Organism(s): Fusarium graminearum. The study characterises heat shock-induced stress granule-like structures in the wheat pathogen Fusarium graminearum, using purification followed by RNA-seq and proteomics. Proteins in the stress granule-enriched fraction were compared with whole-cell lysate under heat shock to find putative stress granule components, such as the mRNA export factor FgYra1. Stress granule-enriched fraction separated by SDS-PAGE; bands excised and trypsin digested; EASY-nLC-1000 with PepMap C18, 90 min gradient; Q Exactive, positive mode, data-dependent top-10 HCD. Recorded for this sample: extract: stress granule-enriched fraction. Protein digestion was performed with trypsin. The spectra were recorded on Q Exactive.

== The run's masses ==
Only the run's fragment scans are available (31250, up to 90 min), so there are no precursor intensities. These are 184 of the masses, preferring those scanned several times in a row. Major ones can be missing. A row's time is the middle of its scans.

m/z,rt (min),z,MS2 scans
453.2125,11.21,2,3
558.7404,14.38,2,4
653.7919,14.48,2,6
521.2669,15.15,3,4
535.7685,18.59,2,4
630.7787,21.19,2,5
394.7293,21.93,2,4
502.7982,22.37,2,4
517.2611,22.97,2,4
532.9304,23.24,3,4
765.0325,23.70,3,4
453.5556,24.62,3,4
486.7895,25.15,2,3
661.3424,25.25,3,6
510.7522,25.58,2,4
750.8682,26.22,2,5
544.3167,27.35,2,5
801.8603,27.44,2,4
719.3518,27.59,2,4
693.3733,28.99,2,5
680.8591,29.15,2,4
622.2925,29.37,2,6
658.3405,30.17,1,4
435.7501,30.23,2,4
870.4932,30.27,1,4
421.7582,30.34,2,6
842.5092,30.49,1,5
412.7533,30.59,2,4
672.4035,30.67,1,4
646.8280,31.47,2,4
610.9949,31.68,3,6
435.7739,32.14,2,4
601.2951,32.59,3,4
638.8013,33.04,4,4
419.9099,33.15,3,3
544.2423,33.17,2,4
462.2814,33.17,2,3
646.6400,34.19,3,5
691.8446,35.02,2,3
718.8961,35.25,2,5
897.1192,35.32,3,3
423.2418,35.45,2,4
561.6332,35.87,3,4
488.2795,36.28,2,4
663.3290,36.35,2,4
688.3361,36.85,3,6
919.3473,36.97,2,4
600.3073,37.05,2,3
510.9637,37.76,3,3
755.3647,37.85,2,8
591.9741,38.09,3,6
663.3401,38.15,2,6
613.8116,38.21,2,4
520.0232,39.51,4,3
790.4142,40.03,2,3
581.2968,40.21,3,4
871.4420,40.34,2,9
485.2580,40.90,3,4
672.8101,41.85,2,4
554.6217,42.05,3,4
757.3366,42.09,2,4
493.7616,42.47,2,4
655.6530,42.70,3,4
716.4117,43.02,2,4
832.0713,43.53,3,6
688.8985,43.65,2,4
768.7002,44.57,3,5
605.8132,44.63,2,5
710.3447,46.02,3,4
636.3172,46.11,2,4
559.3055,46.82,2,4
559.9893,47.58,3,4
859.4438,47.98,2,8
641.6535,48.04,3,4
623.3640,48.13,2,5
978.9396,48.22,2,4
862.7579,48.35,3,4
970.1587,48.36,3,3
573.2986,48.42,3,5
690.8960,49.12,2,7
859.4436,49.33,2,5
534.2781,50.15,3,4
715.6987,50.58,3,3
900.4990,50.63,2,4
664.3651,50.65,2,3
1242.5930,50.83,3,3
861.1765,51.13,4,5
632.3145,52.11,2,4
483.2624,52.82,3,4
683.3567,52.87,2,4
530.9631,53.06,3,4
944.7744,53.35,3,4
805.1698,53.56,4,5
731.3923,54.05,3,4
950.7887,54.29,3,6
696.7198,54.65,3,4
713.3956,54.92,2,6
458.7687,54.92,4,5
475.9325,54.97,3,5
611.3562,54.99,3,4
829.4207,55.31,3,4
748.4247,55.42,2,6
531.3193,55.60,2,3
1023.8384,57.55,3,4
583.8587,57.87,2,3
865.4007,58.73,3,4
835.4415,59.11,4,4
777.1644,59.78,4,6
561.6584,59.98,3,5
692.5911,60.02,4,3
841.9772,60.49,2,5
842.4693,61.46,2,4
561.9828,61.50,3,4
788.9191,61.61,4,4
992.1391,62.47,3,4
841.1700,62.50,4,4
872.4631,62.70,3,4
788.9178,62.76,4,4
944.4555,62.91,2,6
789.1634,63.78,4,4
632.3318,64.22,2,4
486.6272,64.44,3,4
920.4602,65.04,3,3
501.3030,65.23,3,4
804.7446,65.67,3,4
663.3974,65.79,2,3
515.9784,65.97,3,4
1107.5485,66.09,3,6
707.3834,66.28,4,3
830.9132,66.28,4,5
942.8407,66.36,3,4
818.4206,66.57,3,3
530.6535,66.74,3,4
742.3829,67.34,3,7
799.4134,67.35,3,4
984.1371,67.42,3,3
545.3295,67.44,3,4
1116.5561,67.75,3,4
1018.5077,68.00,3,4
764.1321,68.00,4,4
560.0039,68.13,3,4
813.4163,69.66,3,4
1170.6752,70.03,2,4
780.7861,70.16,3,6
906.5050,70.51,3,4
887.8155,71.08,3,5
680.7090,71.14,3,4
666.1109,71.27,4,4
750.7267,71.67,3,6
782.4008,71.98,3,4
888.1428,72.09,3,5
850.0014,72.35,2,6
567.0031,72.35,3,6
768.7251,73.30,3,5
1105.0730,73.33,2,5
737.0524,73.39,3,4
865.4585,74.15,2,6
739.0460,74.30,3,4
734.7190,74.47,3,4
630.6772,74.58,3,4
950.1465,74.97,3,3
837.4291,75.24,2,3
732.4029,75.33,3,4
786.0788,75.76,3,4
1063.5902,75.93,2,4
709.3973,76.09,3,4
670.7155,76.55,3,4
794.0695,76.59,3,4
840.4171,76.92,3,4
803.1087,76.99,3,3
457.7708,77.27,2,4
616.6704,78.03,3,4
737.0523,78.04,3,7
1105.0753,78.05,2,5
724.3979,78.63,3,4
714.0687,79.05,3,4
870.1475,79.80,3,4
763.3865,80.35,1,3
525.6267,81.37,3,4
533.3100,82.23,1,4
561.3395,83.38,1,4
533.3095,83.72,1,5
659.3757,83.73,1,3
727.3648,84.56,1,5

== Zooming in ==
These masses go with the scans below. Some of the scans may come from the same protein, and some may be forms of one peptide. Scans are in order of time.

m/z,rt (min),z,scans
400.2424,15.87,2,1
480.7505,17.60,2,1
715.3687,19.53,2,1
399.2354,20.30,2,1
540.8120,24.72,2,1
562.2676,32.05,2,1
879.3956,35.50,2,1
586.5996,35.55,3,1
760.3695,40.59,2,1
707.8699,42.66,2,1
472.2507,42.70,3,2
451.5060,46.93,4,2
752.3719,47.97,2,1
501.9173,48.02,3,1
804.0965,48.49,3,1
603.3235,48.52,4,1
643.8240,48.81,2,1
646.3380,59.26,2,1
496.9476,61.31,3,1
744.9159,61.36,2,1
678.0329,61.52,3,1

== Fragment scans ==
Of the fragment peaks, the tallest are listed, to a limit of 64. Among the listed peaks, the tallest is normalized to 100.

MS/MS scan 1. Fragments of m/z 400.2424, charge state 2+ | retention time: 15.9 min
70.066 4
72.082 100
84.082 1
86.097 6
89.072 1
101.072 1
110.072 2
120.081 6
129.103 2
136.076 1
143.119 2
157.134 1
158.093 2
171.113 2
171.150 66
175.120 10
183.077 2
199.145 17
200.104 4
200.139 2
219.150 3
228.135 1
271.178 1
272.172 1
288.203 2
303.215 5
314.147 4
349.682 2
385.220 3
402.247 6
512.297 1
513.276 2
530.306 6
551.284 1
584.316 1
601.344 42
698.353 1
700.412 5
Best candidate: VVAQNIR
Confidence: very strong, 99%
Lower-ranked matches: -
Protein: Uncharacterized protein (FUG_LOCUS122077, A0A4U9F712, Gibberella zeae)
Fragment ions:
ion	m/z
y1	175.120
y2	288.203
y3	402.247
y4	530.306
y5	601.344
y6	700.412
b2	199.145
y1-NH3	158.093
y2-NH3	271.178
y3-NH3	385.220
y4-H2O	512.297
y4-NH3	513.276
y5-NH3	584.316
a2	171.150
int(VA-CO)	143.119
int(VA)	171.113
int(AQ)	200.104
int(NI-CO)	200.139
int(NI)	228.135
int(AQN)	314.147
immonium V	72.082
immonium L/I	86.097
immonium Q	101.072

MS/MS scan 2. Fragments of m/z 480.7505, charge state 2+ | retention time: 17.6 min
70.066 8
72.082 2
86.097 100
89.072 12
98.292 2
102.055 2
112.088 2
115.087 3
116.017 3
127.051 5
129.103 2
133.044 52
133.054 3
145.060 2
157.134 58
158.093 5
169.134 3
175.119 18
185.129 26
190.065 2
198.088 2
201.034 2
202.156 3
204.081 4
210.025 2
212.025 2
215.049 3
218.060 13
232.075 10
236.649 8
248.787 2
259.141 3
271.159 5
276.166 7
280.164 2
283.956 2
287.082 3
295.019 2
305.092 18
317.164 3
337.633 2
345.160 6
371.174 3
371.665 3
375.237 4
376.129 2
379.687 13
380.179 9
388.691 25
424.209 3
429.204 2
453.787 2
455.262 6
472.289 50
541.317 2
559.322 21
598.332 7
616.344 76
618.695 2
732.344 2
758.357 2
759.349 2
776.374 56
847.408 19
Best candidate: LAC[Carbamidomethyl]GSPVTR
Confidence: very strong, 99%
Lower-ranked matches: -
Protein: Uncharacterized protein (FUG_LOCUS122077, A0A4U9F712, Gibberella zeae)
Fragment ions:
ion	m/z
y1	175.119
y2	276.166
y3	375.237
y4	472.289
y4^2	236.649
y5	559.322
y5^2	280.164
y6	616.344
y7	776.374
y7^2	388.691
y8	847.408
y8^2	424.209
b2	185.129
b3	345.160
y1-NH3	158.093
y2-NH3	259.141
y4-NH3	455.262
y5-H2O^2	271.159
y6-H2O	598.332
y7-H2O	758.357
y7-NH3	759.349
y7-H2O^2	379.687
y7-NH3^2	380.179
a2	157.134
a3	317.164
int(GS-H2O)	127.051
int(GS)	145.060
int(C[Carbamidomethyl]G-CO)	190.065
int(AC[Carbamidomethyl]-CO)	204.081
int(C[Carbamidomethyl]G)	218.060
int(AC[Carbamidomethyl])	232.075
int(C[Carbamidomethyl]GS-H2O)	287.082
int(C[Carbamidomethyl]GS)	305.092
int(AC[Carbamidomethyl]GS)	376.129
immonium P	70.066
immonium V	72.082
immonium L/I	86.097
immonium R-NH3	112.088
immonium C(cam)	133.044

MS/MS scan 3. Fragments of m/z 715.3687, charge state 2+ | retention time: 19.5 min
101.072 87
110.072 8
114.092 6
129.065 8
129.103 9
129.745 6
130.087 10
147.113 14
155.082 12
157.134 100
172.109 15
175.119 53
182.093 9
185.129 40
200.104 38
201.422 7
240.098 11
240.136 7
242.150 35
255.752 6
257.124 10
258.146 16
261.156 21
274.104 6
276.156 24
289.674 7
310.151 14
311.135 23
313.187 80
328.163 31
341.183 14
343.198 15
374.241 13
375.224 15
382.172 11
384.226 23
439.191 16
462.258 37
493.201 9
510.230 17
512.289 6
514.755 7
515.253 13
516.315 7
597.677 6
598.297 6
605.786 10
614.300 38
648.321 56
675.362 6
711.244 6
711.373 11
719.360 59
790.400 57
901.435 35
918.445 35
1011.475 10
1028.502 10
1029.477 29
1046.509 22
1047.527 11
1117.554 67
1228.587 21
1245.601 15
Best candidate: AIQAQQAAGESVEK
Confidence: very strong, 99%
Lower-ranked matches: -
Protein: Uncharacterized protein (FUG_LOCUS122077, A0A4U9F712, Gibberella zeae)
Fragment ions:
ion	m/z
y1	147.113
y2	276.156
y3	375.224
y4	462.258
y6	648.321
y7	719.360
y8	790.400
y9	918.445
y10	1046.509
y11	1117.554
y12	1245.601
b2	185.129
b3	313.187
b4	384.226
b5	512.289
b7	711.373
y1-H2O	129.103
y1-NH3	130.087
y2-H2O	258.146
y9-NH3	901.435
y10-H2O	1028.502
y10-NH3	1029.477
y10-H2O^2	514.755
y10-NH3^2	515.253
y12-NH3	1228.587
y12-H2O^2	614.300
a2	157.134
int(AG)	129.065
int(QA-CO)	172.109
int(QA)	200.104
int(IQ)	242.150
int(QQ)	257.124
int(GES)	274.104
int(QAQ)	328.163
immonium Q	101.072

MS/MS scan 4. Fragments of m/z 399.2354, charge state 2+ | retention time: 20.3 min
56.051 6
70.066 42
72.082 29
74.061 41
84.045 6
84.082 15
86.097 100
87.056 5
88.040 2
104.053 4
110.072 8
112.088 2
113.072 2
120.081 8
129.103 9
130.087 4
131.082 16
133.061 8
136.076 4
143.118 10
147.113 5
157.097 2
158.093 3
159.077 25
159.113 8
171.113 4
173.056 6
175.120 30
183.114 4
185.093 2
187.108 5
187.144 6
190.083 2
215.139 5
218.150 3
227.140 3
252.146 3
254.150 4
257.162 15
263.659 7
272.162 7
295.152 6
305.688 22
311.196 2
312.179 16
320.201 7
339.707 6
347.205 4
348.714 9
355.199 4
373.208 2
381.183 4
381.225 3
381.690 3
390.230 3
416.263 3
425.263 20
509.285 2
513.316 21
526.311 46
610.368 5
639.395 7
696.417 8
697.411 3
Best candidate: TGLTLHR
Confidence: very strong, 99%
Lower-ranked matches: -
Protein: Uncharacterized protein (FUG_LOCUS122077, A0A4U9F712, Gibberella zeae)
Fragment ions:
ion	m/z
y1	175.120
y2	312.179
y3	425.263
y4	526.311
y4^2	263.659
y5	639.395
y5^2	320.201
y6	696.417
y6^2	348.714
b2	159.077
b3	272.162
b4	373.208
y1-NH3	158.093
y2-NH3	295.152
y4-NH3	509.285
y5-H2O^2	311.196
y6-H2O^2	339.707
b3-H2O	254.150
b4-H2O	355.199
a1	74.061
a2	131.082
precursor-H2O^2	390.230
int(GL-CO)	143.118
int(GL)	171.113
int(LT-CO)	187.144
int(LT)	215.139
immonium L/I	86.097
immonium H	110.072
immonium R-NH3	112.088

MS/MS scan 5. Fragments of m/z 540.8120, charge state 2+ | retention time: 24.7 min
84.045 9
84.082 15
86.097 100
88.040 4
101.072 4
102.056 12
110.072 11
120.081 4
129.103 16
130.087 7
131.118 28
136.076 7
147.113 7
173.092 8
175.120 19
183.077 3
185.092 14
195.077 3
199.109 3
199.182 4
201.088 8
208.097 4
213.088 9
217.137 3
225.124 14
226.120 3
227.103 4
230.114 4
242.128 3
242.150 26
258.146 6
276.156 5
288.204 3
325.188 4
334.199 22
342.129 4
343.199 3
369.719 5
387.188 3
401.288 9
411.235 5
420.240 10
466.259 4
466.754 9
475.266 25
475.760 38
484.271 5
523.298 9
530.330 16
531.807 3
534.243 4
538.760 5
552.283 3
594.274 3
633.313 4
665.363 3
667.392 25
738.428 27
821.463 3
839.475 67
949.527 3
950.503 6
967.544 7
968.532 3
Best candidate: IQTAHELLR
Confidence: very strong, 99%
Lower-ranked matches: -
Protein: Uncharacterized protein (FUG_LOCUS122077, A0A4U9F712, Gibberella zeae)
Fragment ions:
ion	m/z
y1	175.120
y2	288.204
y3	401.288
y4	530.330
y5	667.392
y5^2	334.199
y6	738.428
y6^2	369.719
y7	839.475
y7^2	420.240
y8^2	484.271
b2	242.150
b3	343.199
y7-H2O	821.463
y7-H2O^2	411.235
y8-H2O	949.527
y8-NH3	950.503
y8-H2O^2	475.266
y8-NH3^2	475.760
b2-NH3	225.124
b3-H2O	325.188
precursor-H2O^2	531.807
int(TA)	173.092
int(QT)	230.114
immonium E-H2O	84.045
immonium L/I	86.097
immonium Q	101.072
immonium E	102.056
immonium H	110.072

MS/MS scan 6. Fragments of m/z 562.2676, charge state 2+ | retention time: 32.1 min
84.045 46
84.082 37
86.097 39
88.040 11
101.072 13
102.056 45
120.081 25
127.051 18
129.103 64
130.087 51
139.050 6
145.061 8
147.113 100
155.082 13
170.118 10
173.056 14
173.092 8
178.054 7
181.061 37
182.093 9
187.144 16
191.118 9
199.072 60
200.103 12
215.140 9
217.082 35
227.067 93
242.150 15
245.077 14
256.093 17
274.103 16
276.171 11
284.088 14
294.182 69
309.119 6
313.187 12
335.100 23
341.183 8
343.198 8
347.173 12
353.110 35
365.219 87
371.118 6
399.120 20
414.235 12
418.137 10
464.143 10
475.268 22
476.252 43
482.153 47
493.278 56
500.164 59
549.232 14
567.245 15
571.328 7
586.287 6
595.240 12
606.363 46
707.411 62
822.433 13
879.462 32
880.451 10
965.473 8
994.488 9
Best candidate: EDGDTLQAFK
Confidence: very strong, 99%
Lower-ranked matches: -
Protein: Uncharacterized protein (FUG_LOCUS122077, A0A4U9F712, Gibberella zeae)
Fragment ions:
ion	m/z
y1	147.113
y2	294.182
y3	365.219
y4	493.278
y5	606.363
y6	707.411
y7	822.433
y8	879.462
y9	994.488
b2	245.077
y1-H2O	129.103
y1-NH3	130.087
y2-H2O	276.171
y4-H2O	475.268
y4-NH3	476.252
b2-H2O	227.067
b3-H2O	284.088
b4-H2O	399.120
b5-H2O	500.164
a1	102.056
a2	217.082
a3	274.103
int(DG-CO)	145.061
int(DG)	173.056
int(TL-CO)	187.144
int(QA)	200.103
int(TL)	215.140
int(LQ)	242.150
int(LQA)	313.187
int(TLQ)	343.198
int(QAF)	347.173
int(TLQA)	414.235
immonium E-H2O	84.045
immonium K-NH3	84.082
immonium L/I	86.097
immonium D	88.040
immonium Q	101.072
immonium F	120.081

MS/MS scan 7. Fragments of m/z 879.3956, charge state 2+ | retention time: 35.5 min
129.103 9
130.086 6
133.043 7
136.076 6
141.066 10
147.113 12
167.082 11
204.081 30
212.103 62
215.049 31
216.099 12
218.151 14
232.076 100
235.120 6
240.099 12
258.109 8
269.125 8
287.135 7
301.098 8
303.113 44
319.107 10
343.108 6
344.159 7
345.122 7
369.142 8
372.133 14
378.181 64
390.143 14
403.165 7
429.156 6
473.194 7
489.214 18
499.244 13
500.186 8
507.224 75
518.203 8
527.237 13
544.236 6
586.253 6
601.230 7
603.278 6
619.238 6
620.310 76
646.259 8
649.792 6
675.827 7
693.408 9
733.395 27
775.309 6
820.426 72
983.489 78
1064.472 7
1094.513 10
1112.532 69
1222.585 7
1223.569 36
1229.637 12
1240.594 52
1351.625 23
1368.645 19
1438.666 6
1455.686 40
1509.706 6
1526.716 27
Best candidate: AC[Carbamidomethyl]ASQQEYSIIEC[Carbamidomethyl]AK
Confidence: very strong, 99%
Lower-ranked matches: -
Protein: Uncharacterized protein (FUG_LOCUS122077, A0A4U9F712, Gibberella zeae)
Fragment ions:
ion	m/z
y1	147.113
y2	218.151
y3	378.181
y4	507.224
y5	620.310
y6	733.395
y7	820.426
y8	983.489
y9	1112.532
y10	1240.594
y11	1368.645
y12	1455.686
y13	1526.716
b2	232.076
b3	303.113
b4	390.143
b5	518.203
b6	646.259
b7	775.309
y1-H2O	129.103
y1-NH3	130.086
y4-H2O	489.214
y5-NH3	603.278
y9-H2O	1094.513
y10-H2O	1222.585
y10-NH3	1223.569
y11-NH3	1351.625
y11-H2O^2	675.827
y12-NH3	1438.666
y13-NH3	1509.706
b4-H2O	372.133
b5-H2O	500.186
a2	204.081
int(SQ)	216.099
int(QE-H2O)	240.099
int(QE)	258.109
int(ASQ-H2O)	269.125
int(ASQ)	287.135
int(C[Carbamidomethyl]AS-H2O)	301.098
int(C[Carbamidomethyl]AS)	319.107
int(SQQ)	344.159
int(IEC[Carbamidomethyl])	403.165
immonium C(cam)	133.043
immonium Y	136.076

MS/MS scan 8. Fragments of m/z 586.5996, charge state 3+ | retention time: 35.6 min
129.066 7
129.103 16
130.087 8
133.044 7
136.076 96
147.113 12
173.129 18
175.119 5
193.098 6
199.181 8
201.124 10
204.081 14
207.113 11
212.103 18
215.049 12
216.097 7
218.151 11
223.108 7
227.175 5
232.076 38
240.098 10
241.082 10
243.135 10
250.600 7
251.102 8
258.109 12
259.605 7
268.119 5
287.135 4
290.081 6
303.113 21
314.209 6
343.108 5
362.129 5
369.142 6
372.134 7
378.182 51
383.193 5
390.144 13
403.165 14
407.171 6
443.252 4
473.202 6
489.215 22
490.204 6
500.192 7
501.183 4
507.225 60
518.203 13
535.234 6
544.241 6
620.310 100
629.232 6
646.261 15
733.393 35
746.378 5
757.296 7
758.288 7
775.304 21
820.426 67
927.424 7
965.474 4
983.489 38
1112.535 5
Same neutral mass as scan 7, at another charge and at about the same time. Recurring here: that scan's y2, y3, y4, y5, y6, y7, y8 and y9.
Best candidate: AC[Carbamidomethyl]ASQQEYSIIEC[Carbamidomethyl]AK
Confidence: very strong, 99%
Lower-ranked matches: -
Protein: Uncharacterized protein (FUG_LOCUS122077, A0A4U9F712, Gibberella zeae)
Fragment ions:
ion	m/z
y1	147.113
y2	218.151
y3	378.182
y4	507.225
y5	620.310
y6	733.393
y7	820.426
y8	983.489
y9	1112.535
b2	232.076
b3	303.113
b4	390.144
b5	518.203
b6	646.261
b7	775.304
y1-H2O	129.103
y1-NH3	130.087
y2-NH3	201.124
y4-H2O	489.215
y8-H2O	965.474
b4-H2O	372.134
b5-H2O	500.192
b6-NH3	629.232
b7-H2O	757.296
a2	204.081
int(II-CO)	199.181
int(SQ)	216.097
int(YS-CO)	223.108
int(II)	227.175
int(QE-H2O)	240.098
int(IE)	243.135
int(YS)	251.102
int(QE)	258.109
int(ASQ)	287.135
int(EC[Carbamidomethyl])	290.081
int(SII)	314.209
int(IEC[Carbamidomethyl])	403.165
int(SIIE)	443.252
int(SQQE)	473.202
immonium C(cam)	133.044
immonium Y	136.076

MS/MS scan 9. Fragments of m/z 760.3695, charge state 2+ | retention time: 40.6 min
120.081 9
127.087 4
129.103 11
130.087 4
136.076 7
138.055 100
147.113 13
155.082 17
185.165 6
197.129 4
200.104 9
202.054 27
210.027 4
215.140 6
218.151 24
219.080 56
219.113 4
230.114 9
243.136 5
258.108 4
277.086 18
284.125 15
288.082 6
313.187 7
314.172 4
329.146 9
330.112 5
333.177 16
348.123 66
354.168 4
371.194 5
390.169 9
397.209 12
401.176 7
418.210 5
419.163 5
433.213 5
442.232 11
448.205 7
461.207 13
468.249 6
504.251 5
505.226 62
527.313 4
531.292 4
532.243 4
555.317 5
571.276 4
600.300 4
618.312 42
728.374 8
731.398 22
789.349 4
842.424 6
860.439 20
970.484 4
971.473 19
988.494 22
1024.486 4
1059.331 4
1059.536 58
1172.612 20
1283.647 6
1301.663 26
Best candidate: AM[Oxidation]ELAQEIIGDDAK
Confidence: very strong, 99%
Lower-ranked matches: -
Protein: Uncharacterized protein (FUG_LOCUS122077, A0A4U9F712, Gibberella zeae)
Fragment ions:
ion	m/z
y1	147.113
y2	218.151
y3	333.177
y4	448.205
y5	505.226
y6	618.312
y7	731.398
y8	860.439
y9	988.494
y10	1059.536
y11	1172.612
y12	1301.663
b2	219.080
b3	348.123
b4	461.207
b5	532.243
b7	789.349
y1-H2O	129.103
y1-NH3	130.087
y6-H2O	600.300
y8-H2O	842.424
y9-H2O	970.484
y9-NH3	971.473
y12-H2O	1283.647
b2-CH4SO	155.082
b3-CH4SO	284.125
b3-H2O	330.112
b4-CH4SO	397.209
b5-CH4SO	468.249
a4	433.213
a5	504.251
precursor-CH4SO^2	728.374
int(AQ)	200.104
int(EL-CO)	215.140
int(QE-CO)	230.114
int(EL)	243.136
int(QE)	258.108
int(M[Oxidation]E)	277.086
int(GDD)	288.082
int(LAQ)	313.187
int(ELA)	314.172
int(AQE)	329.146
int(QEI)	371.194
int(M[Oxidation]EL)	390.169
int(ELAQ)	442.232

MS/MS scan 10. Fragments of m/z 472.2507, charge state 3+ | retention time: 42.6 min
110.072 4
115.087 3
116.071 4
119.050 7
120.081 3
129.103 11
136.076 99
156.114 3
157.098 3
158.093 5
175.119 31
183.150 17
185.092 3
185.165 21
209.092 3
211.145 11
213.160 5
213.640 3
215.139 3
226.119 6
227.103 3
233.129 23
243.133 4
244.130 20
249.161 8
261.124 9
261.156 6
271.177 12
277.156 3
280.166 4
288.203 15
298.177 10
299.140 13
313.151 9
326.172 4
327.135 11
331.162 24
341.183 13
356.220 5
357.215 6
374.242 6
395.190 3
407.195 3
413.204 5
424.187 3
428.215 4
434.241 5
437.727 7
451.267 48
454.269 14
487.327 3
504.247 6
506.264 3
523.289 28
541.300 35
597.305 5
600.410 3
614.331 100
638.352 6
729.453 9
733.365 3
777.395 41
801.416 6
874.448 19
Best candidate: KDPLSPYYYIR
Confidence: very strong, 99%
Lower-ranked matches: -
Protein: Uncharacterized protein (FUG_LOCUS122077, A0A4U9F712, Gibberella zeae)
Fragment ions:
ion	m/z
y1	175.119
y2	288.203
y3	451.267
y4	614.331
y5	777.395
y6	874.448
y6^2	437.727
b2	244.130
b3	341.183
b4	454.269
b5	541.300
b6	638.352
b7	801.416
y1-NH3	158.093
y2-NH3	271.177
y3-NH3	434.241
y4-NH3	597.305
b2-H2O	226.119
b2-NH3	227.103
b5-H2O	523.289
int(SP-CO)	157.098
int(PL-CO)	183.150
int(SP)	185.092
int(PL)	211.145
int(PY-CO)	233.129
int(YI-CO)	249.161
int(PY)	261.124
int(YI)	277.156
int(PLS-H2O)	280.166
int(PLS)	298.177
int(YY-CO)	299.140
int(DPL)	326.172
int(YY)	327.135
int(DPLS)	413.204
int(PYY)	424.187
immonium Y	136.076

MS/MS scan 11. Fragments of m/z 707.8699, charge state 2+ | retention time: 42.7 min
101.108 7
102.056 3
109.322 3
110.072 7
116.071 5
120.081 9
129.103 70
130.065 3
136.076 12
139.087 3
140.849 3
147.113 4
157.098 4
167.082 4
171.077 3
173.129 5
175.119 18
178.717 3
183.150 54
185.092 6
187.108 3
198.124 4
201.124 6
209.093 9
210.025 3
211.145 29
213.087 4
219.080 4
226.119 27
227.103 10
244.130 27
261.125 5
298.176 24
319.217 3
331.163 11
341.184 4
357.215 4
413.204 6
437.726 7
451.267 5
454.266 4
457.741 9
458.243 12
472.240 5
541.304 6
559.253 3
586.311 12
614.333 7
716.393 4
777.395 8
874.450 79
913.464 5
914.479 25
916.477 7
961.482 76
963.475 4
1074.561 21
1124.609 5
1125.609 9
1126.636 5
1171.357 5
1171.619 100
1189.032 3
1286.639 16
Same neutral mass as scan 10, in a different charge state and at about the same time. Recurring here: scan 10's b4, b5, y1, y3, y4, y5, y6 and y6^2.
Best candidate: KDPLSPYYYIR
Confidence: very strong, 99%
Lower-ranked matches: -
Protein: Uncharacterized protein (FUG_LOCUS122077, A0A4U9F712, Gibberella zeae)
Fragment ions:
ion	m/z
y1	175.119
y3	451.267
y4	614.333
y5	777.395
y6	874.450
y6^2	437.726
y7	961.482
y8	1074.561
y9	1171.619
y9^2	586.311
y10	1286.639
b2	244.130
b3	341.184
b4	454.266
b5	541.304
y7-H2O^2	472.240
b2-H2O	226.119
b2-NH3	227.103
a1	101.108
int(SP-CO)	157.098
int(SP-H2O)	167.082
int(LS-CO)	173.129
int(PL-CO)	183.150
int(SP)	185.092
int(LS)	201.124
int(PL)	211.145
int(DP)	213.087
int(PY)	261.125
int(PLS)	298.176
int(DPLS)	413.204
immonium Y	136.076

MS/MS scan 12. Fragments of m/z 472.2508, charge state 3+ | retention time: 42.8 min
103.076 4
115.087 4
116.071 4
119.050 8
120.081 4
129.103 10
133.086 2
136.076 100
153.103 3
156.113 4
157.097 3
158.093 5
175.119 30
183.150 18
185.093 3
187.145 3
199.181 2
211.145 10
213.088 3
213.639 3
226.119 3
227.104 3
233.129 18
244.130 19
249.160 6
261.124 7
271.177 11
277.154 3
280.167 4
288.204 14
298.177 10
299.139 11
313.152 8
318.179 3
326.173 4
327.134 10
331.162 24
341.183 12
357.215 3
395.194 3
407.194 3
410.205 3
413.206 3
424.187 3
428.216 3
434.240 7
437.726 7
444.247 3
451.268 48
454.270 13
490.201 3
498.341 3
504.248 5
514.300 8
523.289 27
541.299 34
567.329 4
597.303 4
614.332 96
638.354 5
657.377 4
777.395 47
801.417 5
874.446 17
Same precursor as scan 10 and at about the same time. Shared peaks include scan 10's b7, y1, y2, y3, y4, y5, y6 and y6^2.
Best candidate: KDPLSPYYYIR
Confidence: very strong, 99%
Lower-ranked matches: -
Protein: Uncharacterized protein (FUG_LOCUS122077, A0A4U9F712, Gibberella zeae)
Fragment ions:
ion	m/z
y1	175.119
y2	288.204
y3	451.268
y4	614.332
y5	777.395
y6	874.446
y6^2	437.726
b2	244.130
b3	341.183
b4	454.270
b5	541.299
b6	638.354
b7	801.417
y1-NH3	158.093
y2-NH3	271.177
y3-NH3	434.240
y4-NH3	597.303
b2-H2O	226.119
b2-NH3	227.104
b5-H2O	523.289
int(SP-CO)	157.097
int(PL-CO)	183.150
int(SP)	185.093
int(PL)	211.145
int(DP)	213.088
int(PY-CO)	233.129
int(YI-CO)	249.160
int(PY)	261.124
int(YI)	277.154
int(PLS-H2O)	280.167
int(PLS)	298.177
int(YY-CO)	299.139
int(DPL)	326.173
int(YY)	327.134
int(DPLS)	413.206
int(PYY)	424.187
int(YYY)	490.201
immonium Y	136.076

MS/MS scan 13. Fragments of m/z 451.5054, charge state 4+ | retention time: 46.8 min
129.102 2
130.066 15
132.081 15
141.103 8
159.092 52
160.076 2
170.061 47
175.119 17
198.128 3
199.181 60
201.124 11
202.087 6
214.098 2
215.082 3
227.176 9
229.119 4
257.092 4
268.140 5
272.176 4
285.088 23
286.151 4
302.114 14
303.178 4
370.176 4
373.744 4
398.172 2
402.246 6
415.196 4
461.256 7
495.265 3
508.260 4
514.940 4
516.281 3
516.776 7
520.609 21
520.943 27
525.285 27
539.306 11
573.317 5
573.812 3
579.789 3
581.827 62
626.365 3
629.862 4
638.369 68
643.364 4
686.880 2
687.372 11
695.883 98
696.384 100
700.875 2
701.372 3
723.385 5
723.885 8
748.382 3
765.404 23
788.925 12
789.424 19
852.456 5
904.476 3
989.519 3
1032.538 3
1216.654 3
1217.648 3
Best candidate: LIWDIIQRPEHVQR
Confidence: very strong, 99%
Lower-ranked matches: -
Protein: Uncharacterized protein (FUG_LOCUS122077, A0A4U9F712, Gibberella zeae)
Fragment ions:
ion	m/z
y1	175.119
y2	303.178
y3	402.246
y4	539.306
y6	765.404
y7^2	461.256
y8^2	525.285
y9^2	581.827
y10^2	638.369
y11^2	695.883
y12^2	788.925
b2	227.176
y2-NH3	286.151
y6-NH3	748.382
y7-NH3	904.476
y8-NH3	1032.538
y8-H2O^2	516.281
y8-NH3^2	516.776
y9-NH3^2	573.317
y10-NH3^2	629.862
y11-H2O^2	686.880
y11-NH3^2	687.372
a2	199.181
int(DI-CO)	201.124
int(DI)	229.119
int(WD)	302.114
int(IWD)	415.196
immonium W	159.092
y11^2 iso1	696.384
y12^2 iso1	789.424

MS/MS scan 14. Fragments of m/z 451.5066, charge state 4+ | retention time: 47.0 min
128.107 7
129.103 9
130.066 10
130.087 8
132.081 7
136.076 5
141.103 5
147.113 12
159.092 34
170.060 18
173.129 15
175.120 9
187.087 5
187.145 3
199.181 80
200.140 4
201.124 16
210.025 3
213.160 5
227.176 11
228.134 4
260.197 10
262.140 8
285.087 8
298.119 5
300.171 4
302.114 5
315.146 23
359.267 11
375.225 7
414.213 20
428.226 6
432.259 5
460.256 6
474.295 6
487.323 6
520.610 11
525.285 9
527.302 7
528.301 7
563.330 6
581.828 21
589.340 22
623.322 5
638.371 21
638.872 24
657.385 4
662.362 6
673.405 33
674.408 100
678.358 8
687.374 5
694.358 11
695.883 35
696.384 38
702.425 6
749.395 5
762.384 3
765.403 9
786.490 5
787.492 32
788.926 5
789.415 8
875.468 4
The same precursor as scan 13 and at about the same time. The peaks in common include that scan's b2, y1, y6, y8^2, y9^2, y10^2, y11^2 and y12^2.
Best candidate: LIWDIIQRPEHVQR
Confidence: very strong, 99%
Lower-ranked matches: -
Protein: Uncharacterized protein (FUG_LOCUS122077, A0A4U9F712, Gibberella zeae)
Fragment ions:
ion	m/z
y1	175.120
y6	765.403
y8^2	525.285
y9^2	581.828
y10^2	638.371
y11^2	695.883
y12^2	788.926
b2	227.176
y11-NH3^2	687.374
a2	199.181
immonium W	159.092
y10^2 iso1	638.872
y11^2 iso1	696.384
Likely co-fragmented peptide: IIWQVIK [z=2] - y1 147.113, y2 260.197, y3 359.267, y4 487.323, y5 673.405, y6 786.490

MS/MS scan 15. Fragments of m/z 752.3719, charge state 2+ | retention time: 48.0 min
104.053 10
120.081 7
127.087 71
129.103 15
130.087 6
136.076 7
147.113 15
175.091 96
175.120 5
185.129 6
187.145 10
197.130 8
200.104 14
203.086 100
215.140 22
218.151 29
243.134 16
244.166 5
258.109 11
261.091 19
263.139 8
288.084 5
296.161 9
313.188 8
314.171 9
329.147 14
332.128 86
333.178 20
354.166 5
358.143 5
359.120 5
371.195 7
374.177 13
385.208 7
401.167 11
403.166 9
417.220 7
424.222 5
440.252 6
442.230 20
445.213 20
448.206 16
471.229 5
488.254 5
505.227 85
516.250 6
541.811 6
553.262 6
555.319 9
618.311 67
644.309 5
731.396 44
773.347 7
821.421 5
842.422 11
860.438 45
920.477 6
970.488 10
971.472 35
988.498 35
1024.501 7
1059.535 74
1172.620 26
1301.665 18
Relative to scan 9, this peptide measures about 16.00 Da lighter. Shared peaks include that scan's y5, y6, y7, y8, y9, y10, y11 and y12. Shifted by that mass: that scan's b2 to 203.086, b3 to 332.128, b4 to 445.213, b5 to 516.250, b7 to 773.347.
Best candidate: AMELAQEIIGDDAK
Confidence: very strong, 99%
Lower-ranked matches: -
Protein: Uncharacterized protein (FUG_LOCUS122077, A0A4U9F712, Gibberella zeae)
Fragment ions:
ion	m/z
y1	147.113
y2	218.151
y3	333.178
y4	448.206
y5	505.227
y6	618.311
y7	731.396
y8	860.438
y9	988.498
y10	1059.535
y11	1172.620
y12	1301.665
b2	203.086
b3	332.128
b4	445.213
b5	516.250
b6	644.309
b7	773.347
y1-H2O	129.103
y1-NH3	130.087
y8-H2O	842.422
y9-H2O	970.488
y9-NH3	971.472
a2	175.091
a4	417.220
a5	488.254
int(LA)	185.129
int(AQ)	200.104
int(EL-CO)	215.140
int(EL)	243.134
int(QE)	258.109
int(ME)	261.091
int(GDD)	288.084
int(ELA-H2O)	296.161
int(LAQ)	313.188
int(ELA)	314.171
int(AQE)	329.147
int(GDDA)	359.120
int(QEI)	371.195
int(MEL)	374.177
int(IGDD)	401.167
int(ELAQ)	442.230
immonium M	104.053

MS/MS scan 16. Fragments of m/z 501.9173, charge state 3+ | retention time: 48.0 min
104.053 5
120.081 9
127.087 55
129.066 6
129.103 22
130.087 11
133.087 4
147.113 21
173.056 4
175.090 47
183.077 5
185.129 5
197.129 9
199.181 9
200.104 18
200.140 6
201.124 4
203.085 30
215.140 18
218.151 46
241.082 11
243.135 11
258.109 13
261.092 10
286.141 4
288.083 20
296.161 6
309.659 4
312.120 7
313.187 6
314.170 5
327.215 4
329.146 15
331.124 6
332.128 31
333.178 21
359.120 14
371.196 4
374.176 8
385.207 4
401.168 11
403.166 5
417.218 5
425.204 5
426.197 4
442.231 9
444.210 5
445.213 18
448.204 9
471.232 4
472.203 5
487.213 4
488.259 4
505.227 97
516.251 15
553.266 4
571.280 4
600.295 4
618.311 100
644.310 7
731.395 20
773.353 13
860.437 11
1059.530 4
Same neutral mass as scan 15, in a different charge state and at about the same time. Recurring here: that scan's y2, y3, y4, y5, y6, y7, y8 and y10.
Best candidate: AMELAQEIIGDDAK
Confidence: very strong, 99%
Lower-ranked matches: -
Protein: Uncharacterized protein (FUG_LOCUS122077, A0A4U9F712, Gibberella zeae)
Fragment ions:
ion	m/z
y1	147.113
y2	218.151
y3	333.178
y4	448.204
y5	505.227
y6	618.311
y6^2	309.659
y7	731.395
y8	860.437
y10	1059.530
b2	203.085
b3	332.128
b4	445.213
b5	516.251
b6	644.310
b7	773.353
y1-H2O	129.103
y1-NH3	130.087
y2-H2O	200.140
y2-NH3	201.124
y5-H2O	487.213
y6-H2O	600.295
a2	175.090
a4	417.218
a5	488.259
int(GD)	173.056
int(LA)	185.129
int(AQ)	200.104
int(EL-CO)	215.140
int(EL)	243.135
int(QE)	258.109
int(ME)	261.092
int(IGD)	286.141
int(GDD)	288.083
int(ELA-H2O)	296.161
int(LAQ)	313.187
int(ELA)	314.170
int(AQE)	329.146
int(GDDA)	359.120
int(QEI)	371.196
int(MEL)	374.176
int(IGDD)	401.168
int(ELAQ)	442.231
immonium M	104.053

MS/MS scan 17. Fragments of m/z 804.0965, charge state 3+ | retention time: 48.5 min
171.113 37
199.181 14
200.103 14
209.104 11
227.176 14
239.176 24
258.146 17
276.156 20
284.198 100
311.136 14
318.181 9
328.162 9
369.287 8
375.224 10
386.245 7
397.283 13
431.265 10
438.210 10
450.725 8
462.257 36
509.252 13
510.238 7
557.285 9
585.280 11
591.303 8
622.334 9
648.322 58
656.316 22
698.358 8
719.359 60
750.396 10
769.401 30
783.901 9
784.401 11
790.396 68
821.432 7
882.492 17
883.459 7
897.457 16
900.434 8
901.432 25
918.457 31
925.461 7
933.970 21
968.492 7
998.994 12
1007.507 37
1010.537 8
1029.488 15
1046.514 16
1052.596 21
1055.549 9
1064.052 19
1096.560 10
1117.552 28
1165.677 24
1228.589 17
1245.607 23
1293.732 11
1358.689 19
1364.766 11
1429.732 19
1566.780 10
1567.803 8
Compared with scan 3, the neutral mass is about 980.54 Da heavier. Shared peaks include scan 3's y4, y6, y7, y8, y9, y10, y11 and y12. Shifted by that mass: that scan's b2 to 1165.677 (b11 here), b3 to 1293.732 (b12 here), b4 to 1364.766 (b13 here).
Best candidate: GLLLFTQAHAIQAQQAAGESVEK
Confidence: very strong, 99%
Lower-ranked matches: -
Protein: Uncharacterized protein (FUG_LOCUS122077, A0A4U9F712, Gibberella zeae)
Fragment ions:
ion	m/z
y2	276.156
y3	375.224
y4	462.257
y5	591.303
y6	648.322
y7	719.359
y8	790.396
y9	918.457
y10	1046.514
y11	1117.552
y12	1245.607
y13	1358.689
y14	1429.732
y15	1566.780
y15^2	783.901
y18^2	933.970
y19^2	1007.507
y20^2	1064.052
b2	171.113
b3	284.198
b4	397.283
b10	1052.596
b11	1165.677
b12	1293.732
b13	1364.766
y2-H2O	258.146
y9-NH3	901.432
y9-H2O^2	450.725
y10-NH3	1029.488
y12-NH3	1228.589
y18-NH3^2	925.461
y19-NH3^2	998.994
a4	369.287
int(LL-CO)	199.181
int(QA)	200.103
int(AH)	209.104
int(LL)	227.176
int(QAQ)	328.162
int(TQAH)	438.210
y15^2 iso1	784.401

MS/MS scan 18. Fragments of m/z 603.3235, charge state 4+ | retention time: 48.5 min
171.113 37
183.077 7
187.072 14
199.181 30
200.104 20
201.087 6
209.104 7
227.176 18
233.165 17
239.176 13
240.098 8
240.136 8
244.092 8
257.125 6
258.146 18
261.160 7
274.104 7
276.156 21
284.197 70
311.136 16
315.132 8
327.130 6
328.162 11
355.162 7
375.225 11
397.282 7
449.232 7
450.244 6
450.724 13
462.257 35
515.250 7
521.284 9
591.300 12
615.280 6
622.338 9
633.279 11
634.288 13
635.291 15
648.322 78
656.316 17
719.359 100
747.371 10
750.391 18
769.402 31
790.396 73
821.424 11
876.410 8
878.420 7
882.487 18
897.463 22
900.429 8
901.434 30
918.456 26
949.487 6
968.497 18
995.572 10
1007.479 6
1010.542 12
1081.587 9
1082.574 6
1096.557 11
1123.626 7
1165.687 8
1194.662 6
The same neutral mass as scan 17, at another charge and at about the same time. Shared peaks include that scan's y2, y3, y4, y5, y6, y7, y8 and y9.
Best candidate: GLLLFTQAHAIQAQQAAGESVEK
Confidence: very strong, 99%
Lower-ranked matches: -
Protein: Uncharacterized protein (FUG_LOCUS122077, A0A4U9F712, Gibberella zeae)
Fragment ions:
ion	m/z
y2	276.156
y3	375.225
y4	462.257
y5	591.300
y6	648.322
y7	719.359
y8	790.396
y9	918.456
b2	171.113
b3	284.197
b4	397.282
y2-H2O	258.146
y9-NH3	901.434
y9-H2O^2	450.724
y10-NH3^2	515.250
int(GE)	187.072
int(LL-CO)	199.181
int(QA)	200.104
int(AH)	209.104
int(LL)	227.176
int(LF-CO)	233.165
int(QQ)	257.125
int(LF)	261.160
int(GES)	274.104
int(QAQ)	328.162
int(HAIQ)	450.244

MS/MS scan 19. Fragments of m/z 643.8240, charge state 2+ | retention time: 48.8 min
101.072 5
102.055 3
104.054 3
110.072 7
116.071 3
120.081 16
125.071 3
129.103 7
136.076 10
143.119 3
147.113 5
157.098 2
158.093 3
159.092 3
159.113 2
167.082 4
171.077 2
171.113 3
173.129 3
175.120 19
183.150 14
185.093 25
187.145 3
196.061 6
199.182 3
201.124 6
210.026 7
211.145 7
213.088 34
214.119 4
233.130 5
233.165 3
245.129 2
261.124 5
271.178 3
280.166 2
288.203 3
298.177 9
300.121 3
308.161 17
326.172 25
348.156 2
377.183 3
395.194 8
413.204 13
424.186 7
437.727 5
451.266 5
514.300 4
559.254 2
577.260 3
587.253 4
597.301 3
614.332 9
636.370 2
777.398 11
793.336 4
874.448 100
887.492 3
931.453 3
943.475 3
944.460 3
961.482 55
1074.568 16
Relative to scan 11, the neutral mass is about 128.09 Da lighter. Recurring here: that scan's y1, y3, y4, y5, y6, y6^2, y7 and y8. Shifted by that mass: scan 11's b3 to 213.088 (b2 here), b4 to 326.172 (b3 here), b5 to 413.204 (b4 here).
Best candidate: DPLSPYYYIR
Confidence: very strong, 99%
Lower-ranked matches: -
Protein: Uncharacterized protein (FUG_LOCUS122077, A0A4U9F712, Gibberella zeae)
Fragment ions:
ion	m/z
y1	175.120
y2	288.203
y3	451.266
y4	614.332
y5	777.398
y6	874.448
y6^2	437.727
y7	961.482
y8	1074.568
b2	213.088
b3	326.172
b4	413.204
y1-NH3	158.093
y2-NH3	271.178
y4-NH3	597.301
y7-H2O	943.475
y7-NH3	944.460
b3-H2O	308.161
b4-H2O	395.194
a2	185.093
a3	298.177
int(LS-CO)	173.129
int(PL-CO)	183.150
int(LS)	201.124
int(PL)	211.145
int(PY-CO)	233.130
int(PY)	261.124
int(SPY)	348.156
int(PYY)	424.186
int(PYYY)	587.253
immonium Y	136.076

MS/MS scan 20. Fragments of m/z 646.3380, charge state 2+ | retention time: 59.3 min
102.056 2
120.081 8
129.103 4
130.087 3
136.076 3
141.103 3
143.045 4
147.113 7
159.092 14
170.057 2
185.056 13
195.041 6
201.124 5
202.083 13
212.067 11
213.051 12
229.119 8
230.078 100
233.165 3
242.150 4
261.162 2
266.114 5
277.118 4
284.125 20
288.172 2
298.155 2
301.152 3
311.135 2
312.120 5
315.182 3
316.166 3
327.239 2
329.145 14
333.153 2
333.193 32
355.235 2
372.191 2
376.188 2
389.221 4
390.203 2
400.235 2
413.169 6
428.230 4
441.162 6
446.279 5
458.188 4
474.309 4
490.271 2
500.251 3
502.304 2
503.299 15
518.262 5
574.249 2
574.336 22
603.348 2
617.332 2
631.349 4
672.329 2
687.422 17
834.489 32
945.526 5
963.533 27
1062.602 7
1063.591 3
Best candidate: DNVEFIAGLWK
Confidence: very strong, 99%
Lower-ranked matches: -
Protein: Uncharacterized protein (FUG_LOCUS122077, A0A4U9F712, Gibberella zeae)
Fragment ions:
ion	m/z
y1	147.113
y2	333.193
y3	446.279
y4	503.299
y5	574.336
y6	687.422
y7	834.489
y8	963.533
y9	1062.602
b2	230.078
b3	329.145
b4	458.188
y1-H2O	129.103
y1-NH3	130.087
y2-H2O	315.182
y2-NH3	316.166
y8-H2O	945.526
b2-H2O	212.067
b2-NH3	213.051
b3-H2O	311.135
b3-NH3	312.120
b4-NH3	441.162
a2	202.083
a3	301.152
int(VE-CO)	201.124
int(VE)	229.119
int(FI-CO)	233.165
int(IAG)	242.150
int(FI)	261.162
int(EF)	277.118
int(IAGL)	355.235
int(EFI-H2O)	372.191
int(VEF)	376.188
int(FIAG)	389.221
int(EFI)	390.203
int(AGLW)	428.230
immonium E	102.056
immonium F	120.081
immonium W	159.092

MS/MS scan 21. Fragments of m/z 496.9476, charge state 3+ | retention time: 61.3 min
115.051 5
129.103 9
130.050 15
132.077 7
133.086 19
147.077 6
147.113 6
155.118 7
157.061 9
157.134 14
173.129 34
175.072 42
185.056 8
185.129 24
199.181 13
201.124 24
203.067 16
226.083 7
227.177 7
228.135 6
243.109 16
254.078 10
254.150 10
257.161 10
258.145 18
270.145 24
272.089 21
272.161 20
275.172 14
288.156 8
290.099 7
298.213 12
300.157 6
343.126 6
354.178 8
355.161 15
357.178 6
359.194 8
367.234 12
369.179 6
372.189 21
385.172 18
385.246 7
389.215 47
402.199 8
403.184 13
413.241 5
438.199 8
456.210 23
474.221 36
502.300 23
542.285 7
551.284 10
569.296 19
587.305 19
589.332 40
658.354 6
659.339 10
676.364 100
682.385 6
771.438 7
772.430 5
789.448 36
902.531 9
Best candidate: DSSIALLLSSINQK
Confidence: very strong, 99%
Lower-ranked matches: -
Protein: Uncharacterized protein (FUG_LOCUS122077, A0A4U9F712, Gibberella zeae)
Fragment ions:
ion	m/z
y1	147.113
y2	275.172
y3	389.215
y4	502.300
y5	589.332
y6	676.364
y7	789.448
y8	902.531
b2	203.067
b3	290.099
b4	403.184
b5	474.221
b6	587.305
y1-H2O	129.103
y2-H2O	257.161
y2-NH3	258.145
y3-NH3	372.189
y6-H2O	658.354
y6-NH3	659.339
y7-H2O	771.438
b2-H2O	185.056
b3-H2O	272.089
b4-H2O	385.172
b5-H2O	456.210
b6-H2O	569.296
b7-H2O	682.385
a2	175.072
int(IA-CO)	157.134
int(SI-CO)	173.129
int(IA)	185.129
int(LL-CO)	199.181
int(SI)	201.124
int(LL)	227.177
int(IN)	228.135
int(NQ)	243.109
int(SIA-H2O)	254.150
int(SSI-H2O)	270.145
int(SIA)	272.161
int(SSI)	288.156
int(IAL)	298.213
int(SSIA)	359.194
int(SIAL)	385.246
int(SSIN)	402.199

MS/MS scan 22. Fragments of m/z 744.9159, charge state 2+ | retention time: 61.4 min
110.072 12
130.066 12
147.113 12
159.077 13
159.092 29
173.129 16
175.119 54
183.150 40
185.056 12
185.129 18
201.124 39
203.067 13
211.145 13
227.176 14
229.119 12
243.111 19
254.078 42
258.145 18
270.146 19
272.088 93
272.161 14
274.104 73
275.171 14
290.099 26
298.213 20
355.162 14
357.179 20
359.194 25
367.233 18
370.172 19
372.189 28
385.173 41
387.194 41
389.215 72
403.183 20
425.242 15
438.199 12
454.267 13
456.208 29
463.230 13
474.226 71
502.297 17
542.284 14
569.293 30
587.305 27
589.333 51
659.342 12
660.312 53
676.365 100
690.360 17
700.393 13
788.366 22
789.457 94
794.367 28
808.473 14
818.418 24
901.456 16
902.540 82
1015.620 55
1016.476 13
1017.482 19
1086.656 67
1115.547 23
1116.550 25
Same neutral mass as scan 21, at another charge and at about the same time. Recurring here: scan 21's y1, y2, y3, y4, y5, y6, y7 and y8.
Best candidate: DSSIALLLSSINQK
Confidence: very strong, 99%
Lower-ranked matches: -
Protein: Uncharacterized protein (FUG_LOCUS122077, A0A4U9F712, Gibberella zeae)
Fragment ions:
ion	m/z
y1	147.113
y2	275.171
y3	389.215
y4	502.297
y5	589.333
y6	676.365
y7	789.457
y8	902.540
y9	1015.620
y10	1086.656
b2	203.067
b3	290.099
b4	403.183
b5	474.226
b6	587.305
b7	700.393
y2-NH3	258.145
y3-NH3	372.189
y6-NH3	659.342
b2-H2O	185.056
b3-H2O	272.088
b4-H2O	385.173
b5-H2O	456.208
b6-H2O	569.293
int(SI-CO)	173.129
int(IA)	185.129
int(SI)	201.124
int(LL)	227.176
int(NQ)	243.111
int(SIA)	272.161
int(IAL)	298.213
int(SSIA)	359.194
Likely co-fragmented peptide: TGDLLDNVPVHELNQPIVDLQWSPDR [z=4] - b2 159.077, y1 175.119, b3 274.104, y5 660.312, y6 788.366, y7 901.456, y8 1016.476, y9 1115.547

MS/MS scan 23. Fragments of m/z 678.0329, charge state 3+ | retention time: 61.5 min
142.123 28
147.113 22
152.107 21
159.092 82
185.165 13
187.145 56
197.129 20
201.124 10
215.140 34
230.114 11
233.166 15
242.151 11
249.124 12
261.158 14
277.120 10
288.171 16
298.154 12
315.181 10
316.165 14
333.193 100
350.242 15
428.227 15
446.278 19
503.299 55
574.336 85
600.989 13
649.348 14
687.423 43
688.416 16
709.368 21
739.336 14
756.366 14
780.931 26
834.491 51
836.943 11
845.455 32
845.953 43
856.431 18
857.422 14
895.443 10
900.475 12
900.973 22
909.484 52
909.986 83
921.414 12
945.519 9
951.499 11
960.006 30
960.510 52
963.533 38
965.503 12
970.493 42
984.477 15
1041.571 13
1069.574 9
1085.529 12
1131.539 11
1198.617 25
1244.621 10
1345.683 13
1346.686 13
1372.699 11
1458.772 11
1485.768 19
Compared with scan 20, this peptide measures about 740.42 Da heavier. The peaks in common include that scan's y1, y2, y3, y4, y5, y6, y7 and y8. Moved by the same mass: scan 20's b2 to 970.493 (b8 here), b3 to 1069.574 (b9 here), b4 to 1198.617 (b10 here).
Best candidate: LTQELRDNVEFIAGLWK
Confidence: very strong, 99%
Lower-ranked matches: -
Protein: Uncharacterized protein (FUG_LOCUS122077, A0A4U9F712, Gibberella zeae)
Fragment ions:
ion	m/z
y1	147.113
y2	333.193
y3	446.278
y4	503.299
y5	574.336
y6	687.423
y7	834.491
y8	963.533
y13^2	780.931
y14^2	845.455
y15^2	909.484
y16^2	960.006
b2	215.140
b8	970.493
b9	1069.574
b10	1198.617
b11	1345.683
b12	1458.772
y2-H2O	315.181
y2-NH3	316.165
y8-H2O	945.519
y14-NH3^2	836.943
y15-H2O^2	900.475
y15-NH3^2	900.973
y16-NH3^2	951.499
b2-H2O	197.129
a2	187.145
a9	1041.571
int(TQ)	230.114
int(IAG)	242.151
int(EF-CO)	249.124
int(EF)	277.120
int(AGLW)	428.227
immonium W	159.092
y14^2 iso1	845.953
y15^2 iso1	909.986
y16^2 iso1	960.510
b11 iso1	1346.686

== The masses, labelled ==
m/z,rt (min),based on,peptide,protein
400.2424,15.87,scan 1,VVAQNIR,Uncharacterized protein (A0A4U9F712)
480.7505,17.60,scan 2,LAC[Carbamidomethyl]GSPVTR,Uncharacterized protein (A0A4U9F712)
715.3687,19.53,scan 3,AIQAQQAAGESVEK,Uncharacterized protein (A0A4U9F712)
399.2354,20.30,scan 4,TGLTLHR,Uncharacterized protein (A0A4U9F712)
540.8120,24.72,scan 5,IQTAHELLR,Uncharacterized protein (A0A4U9F712)
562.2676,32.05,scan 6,EDGDTLQAFK,Uncharacterized protein (A0A4U9F712)
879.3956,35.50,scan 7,AC[Carbamidomethyl]ASQQEYSIIEC[Carbamidomethyl]AK,Uncharacterized protein (A0A4U9F712)
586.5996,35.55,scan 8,AC[Carbamidomethyl]ASQQEYSIIEC[Carbamidomethyl]AK,Uncharacterized protein (A0A4U9F712)
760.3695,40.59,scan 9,AM[Oxidation]ELAQEIIGDDAK,Uncharacterized protein (A0A4U9F712)
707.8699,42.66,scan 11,KDPLSPYYYIR,Uncharacterized protein (A0A4U9F712)
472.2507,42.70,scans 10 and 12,KDPLSPYYYIR,Uncharacterized protein (A0A4U9F712)
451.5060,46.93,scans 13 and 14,LIWDIIQRPEHVQR,Uncharacterized protein (A0A4U9F712)
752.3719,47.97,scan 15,AMELAQEIIGDDAK,Uncharacterized protein (A0A4U9F712)
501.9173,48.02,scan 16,AMELAQEIIGDDAK,Uncharacterized protein (A0A4U9F712)
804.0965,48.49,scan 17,GLLLFTQAHAIQAQQAAGESVEK,Uncharacterized protein (A0A4U9F712)
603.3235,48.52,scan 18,GLLLFTQAHAIQAQQAAGESVEK,Uncharacterized protein (A0A4U9F712)
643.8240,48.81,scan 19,DPLSPYYYIR,Uncharacterized protein (A0A4U9F712)
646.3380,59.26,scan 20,DNVEFIAGLWK,Uncharacterized protein (A0A4U9F712)
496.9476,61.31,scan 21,DSSIALLLSSINQK,Uncharacterized protein (A0A4U9F712)
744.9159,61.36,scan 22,DSSIALLLSSINQK,Uncharacterized protein (A0A4U9F712)
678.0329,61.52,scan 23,LTQELRDNVEFIAGLWK,Uncharacterized protein (A0A4U9F712)

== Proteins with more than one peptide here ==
- Scans 1, 2, 3, 4, 5, 6, 7, 8, 9, 10, 11, 12, 13, 14, 15, 16, 17, 18, 19, 20, 21, 22 and 23: 15 peptides of Uncharacterized protein (FUG_LOCUS122077, A0A4U9F712, Gibberella zeae). These scans cover residues 158-172, 177-197, 204-213, 217-230, 237-294 and 313-344 of its 392 residues.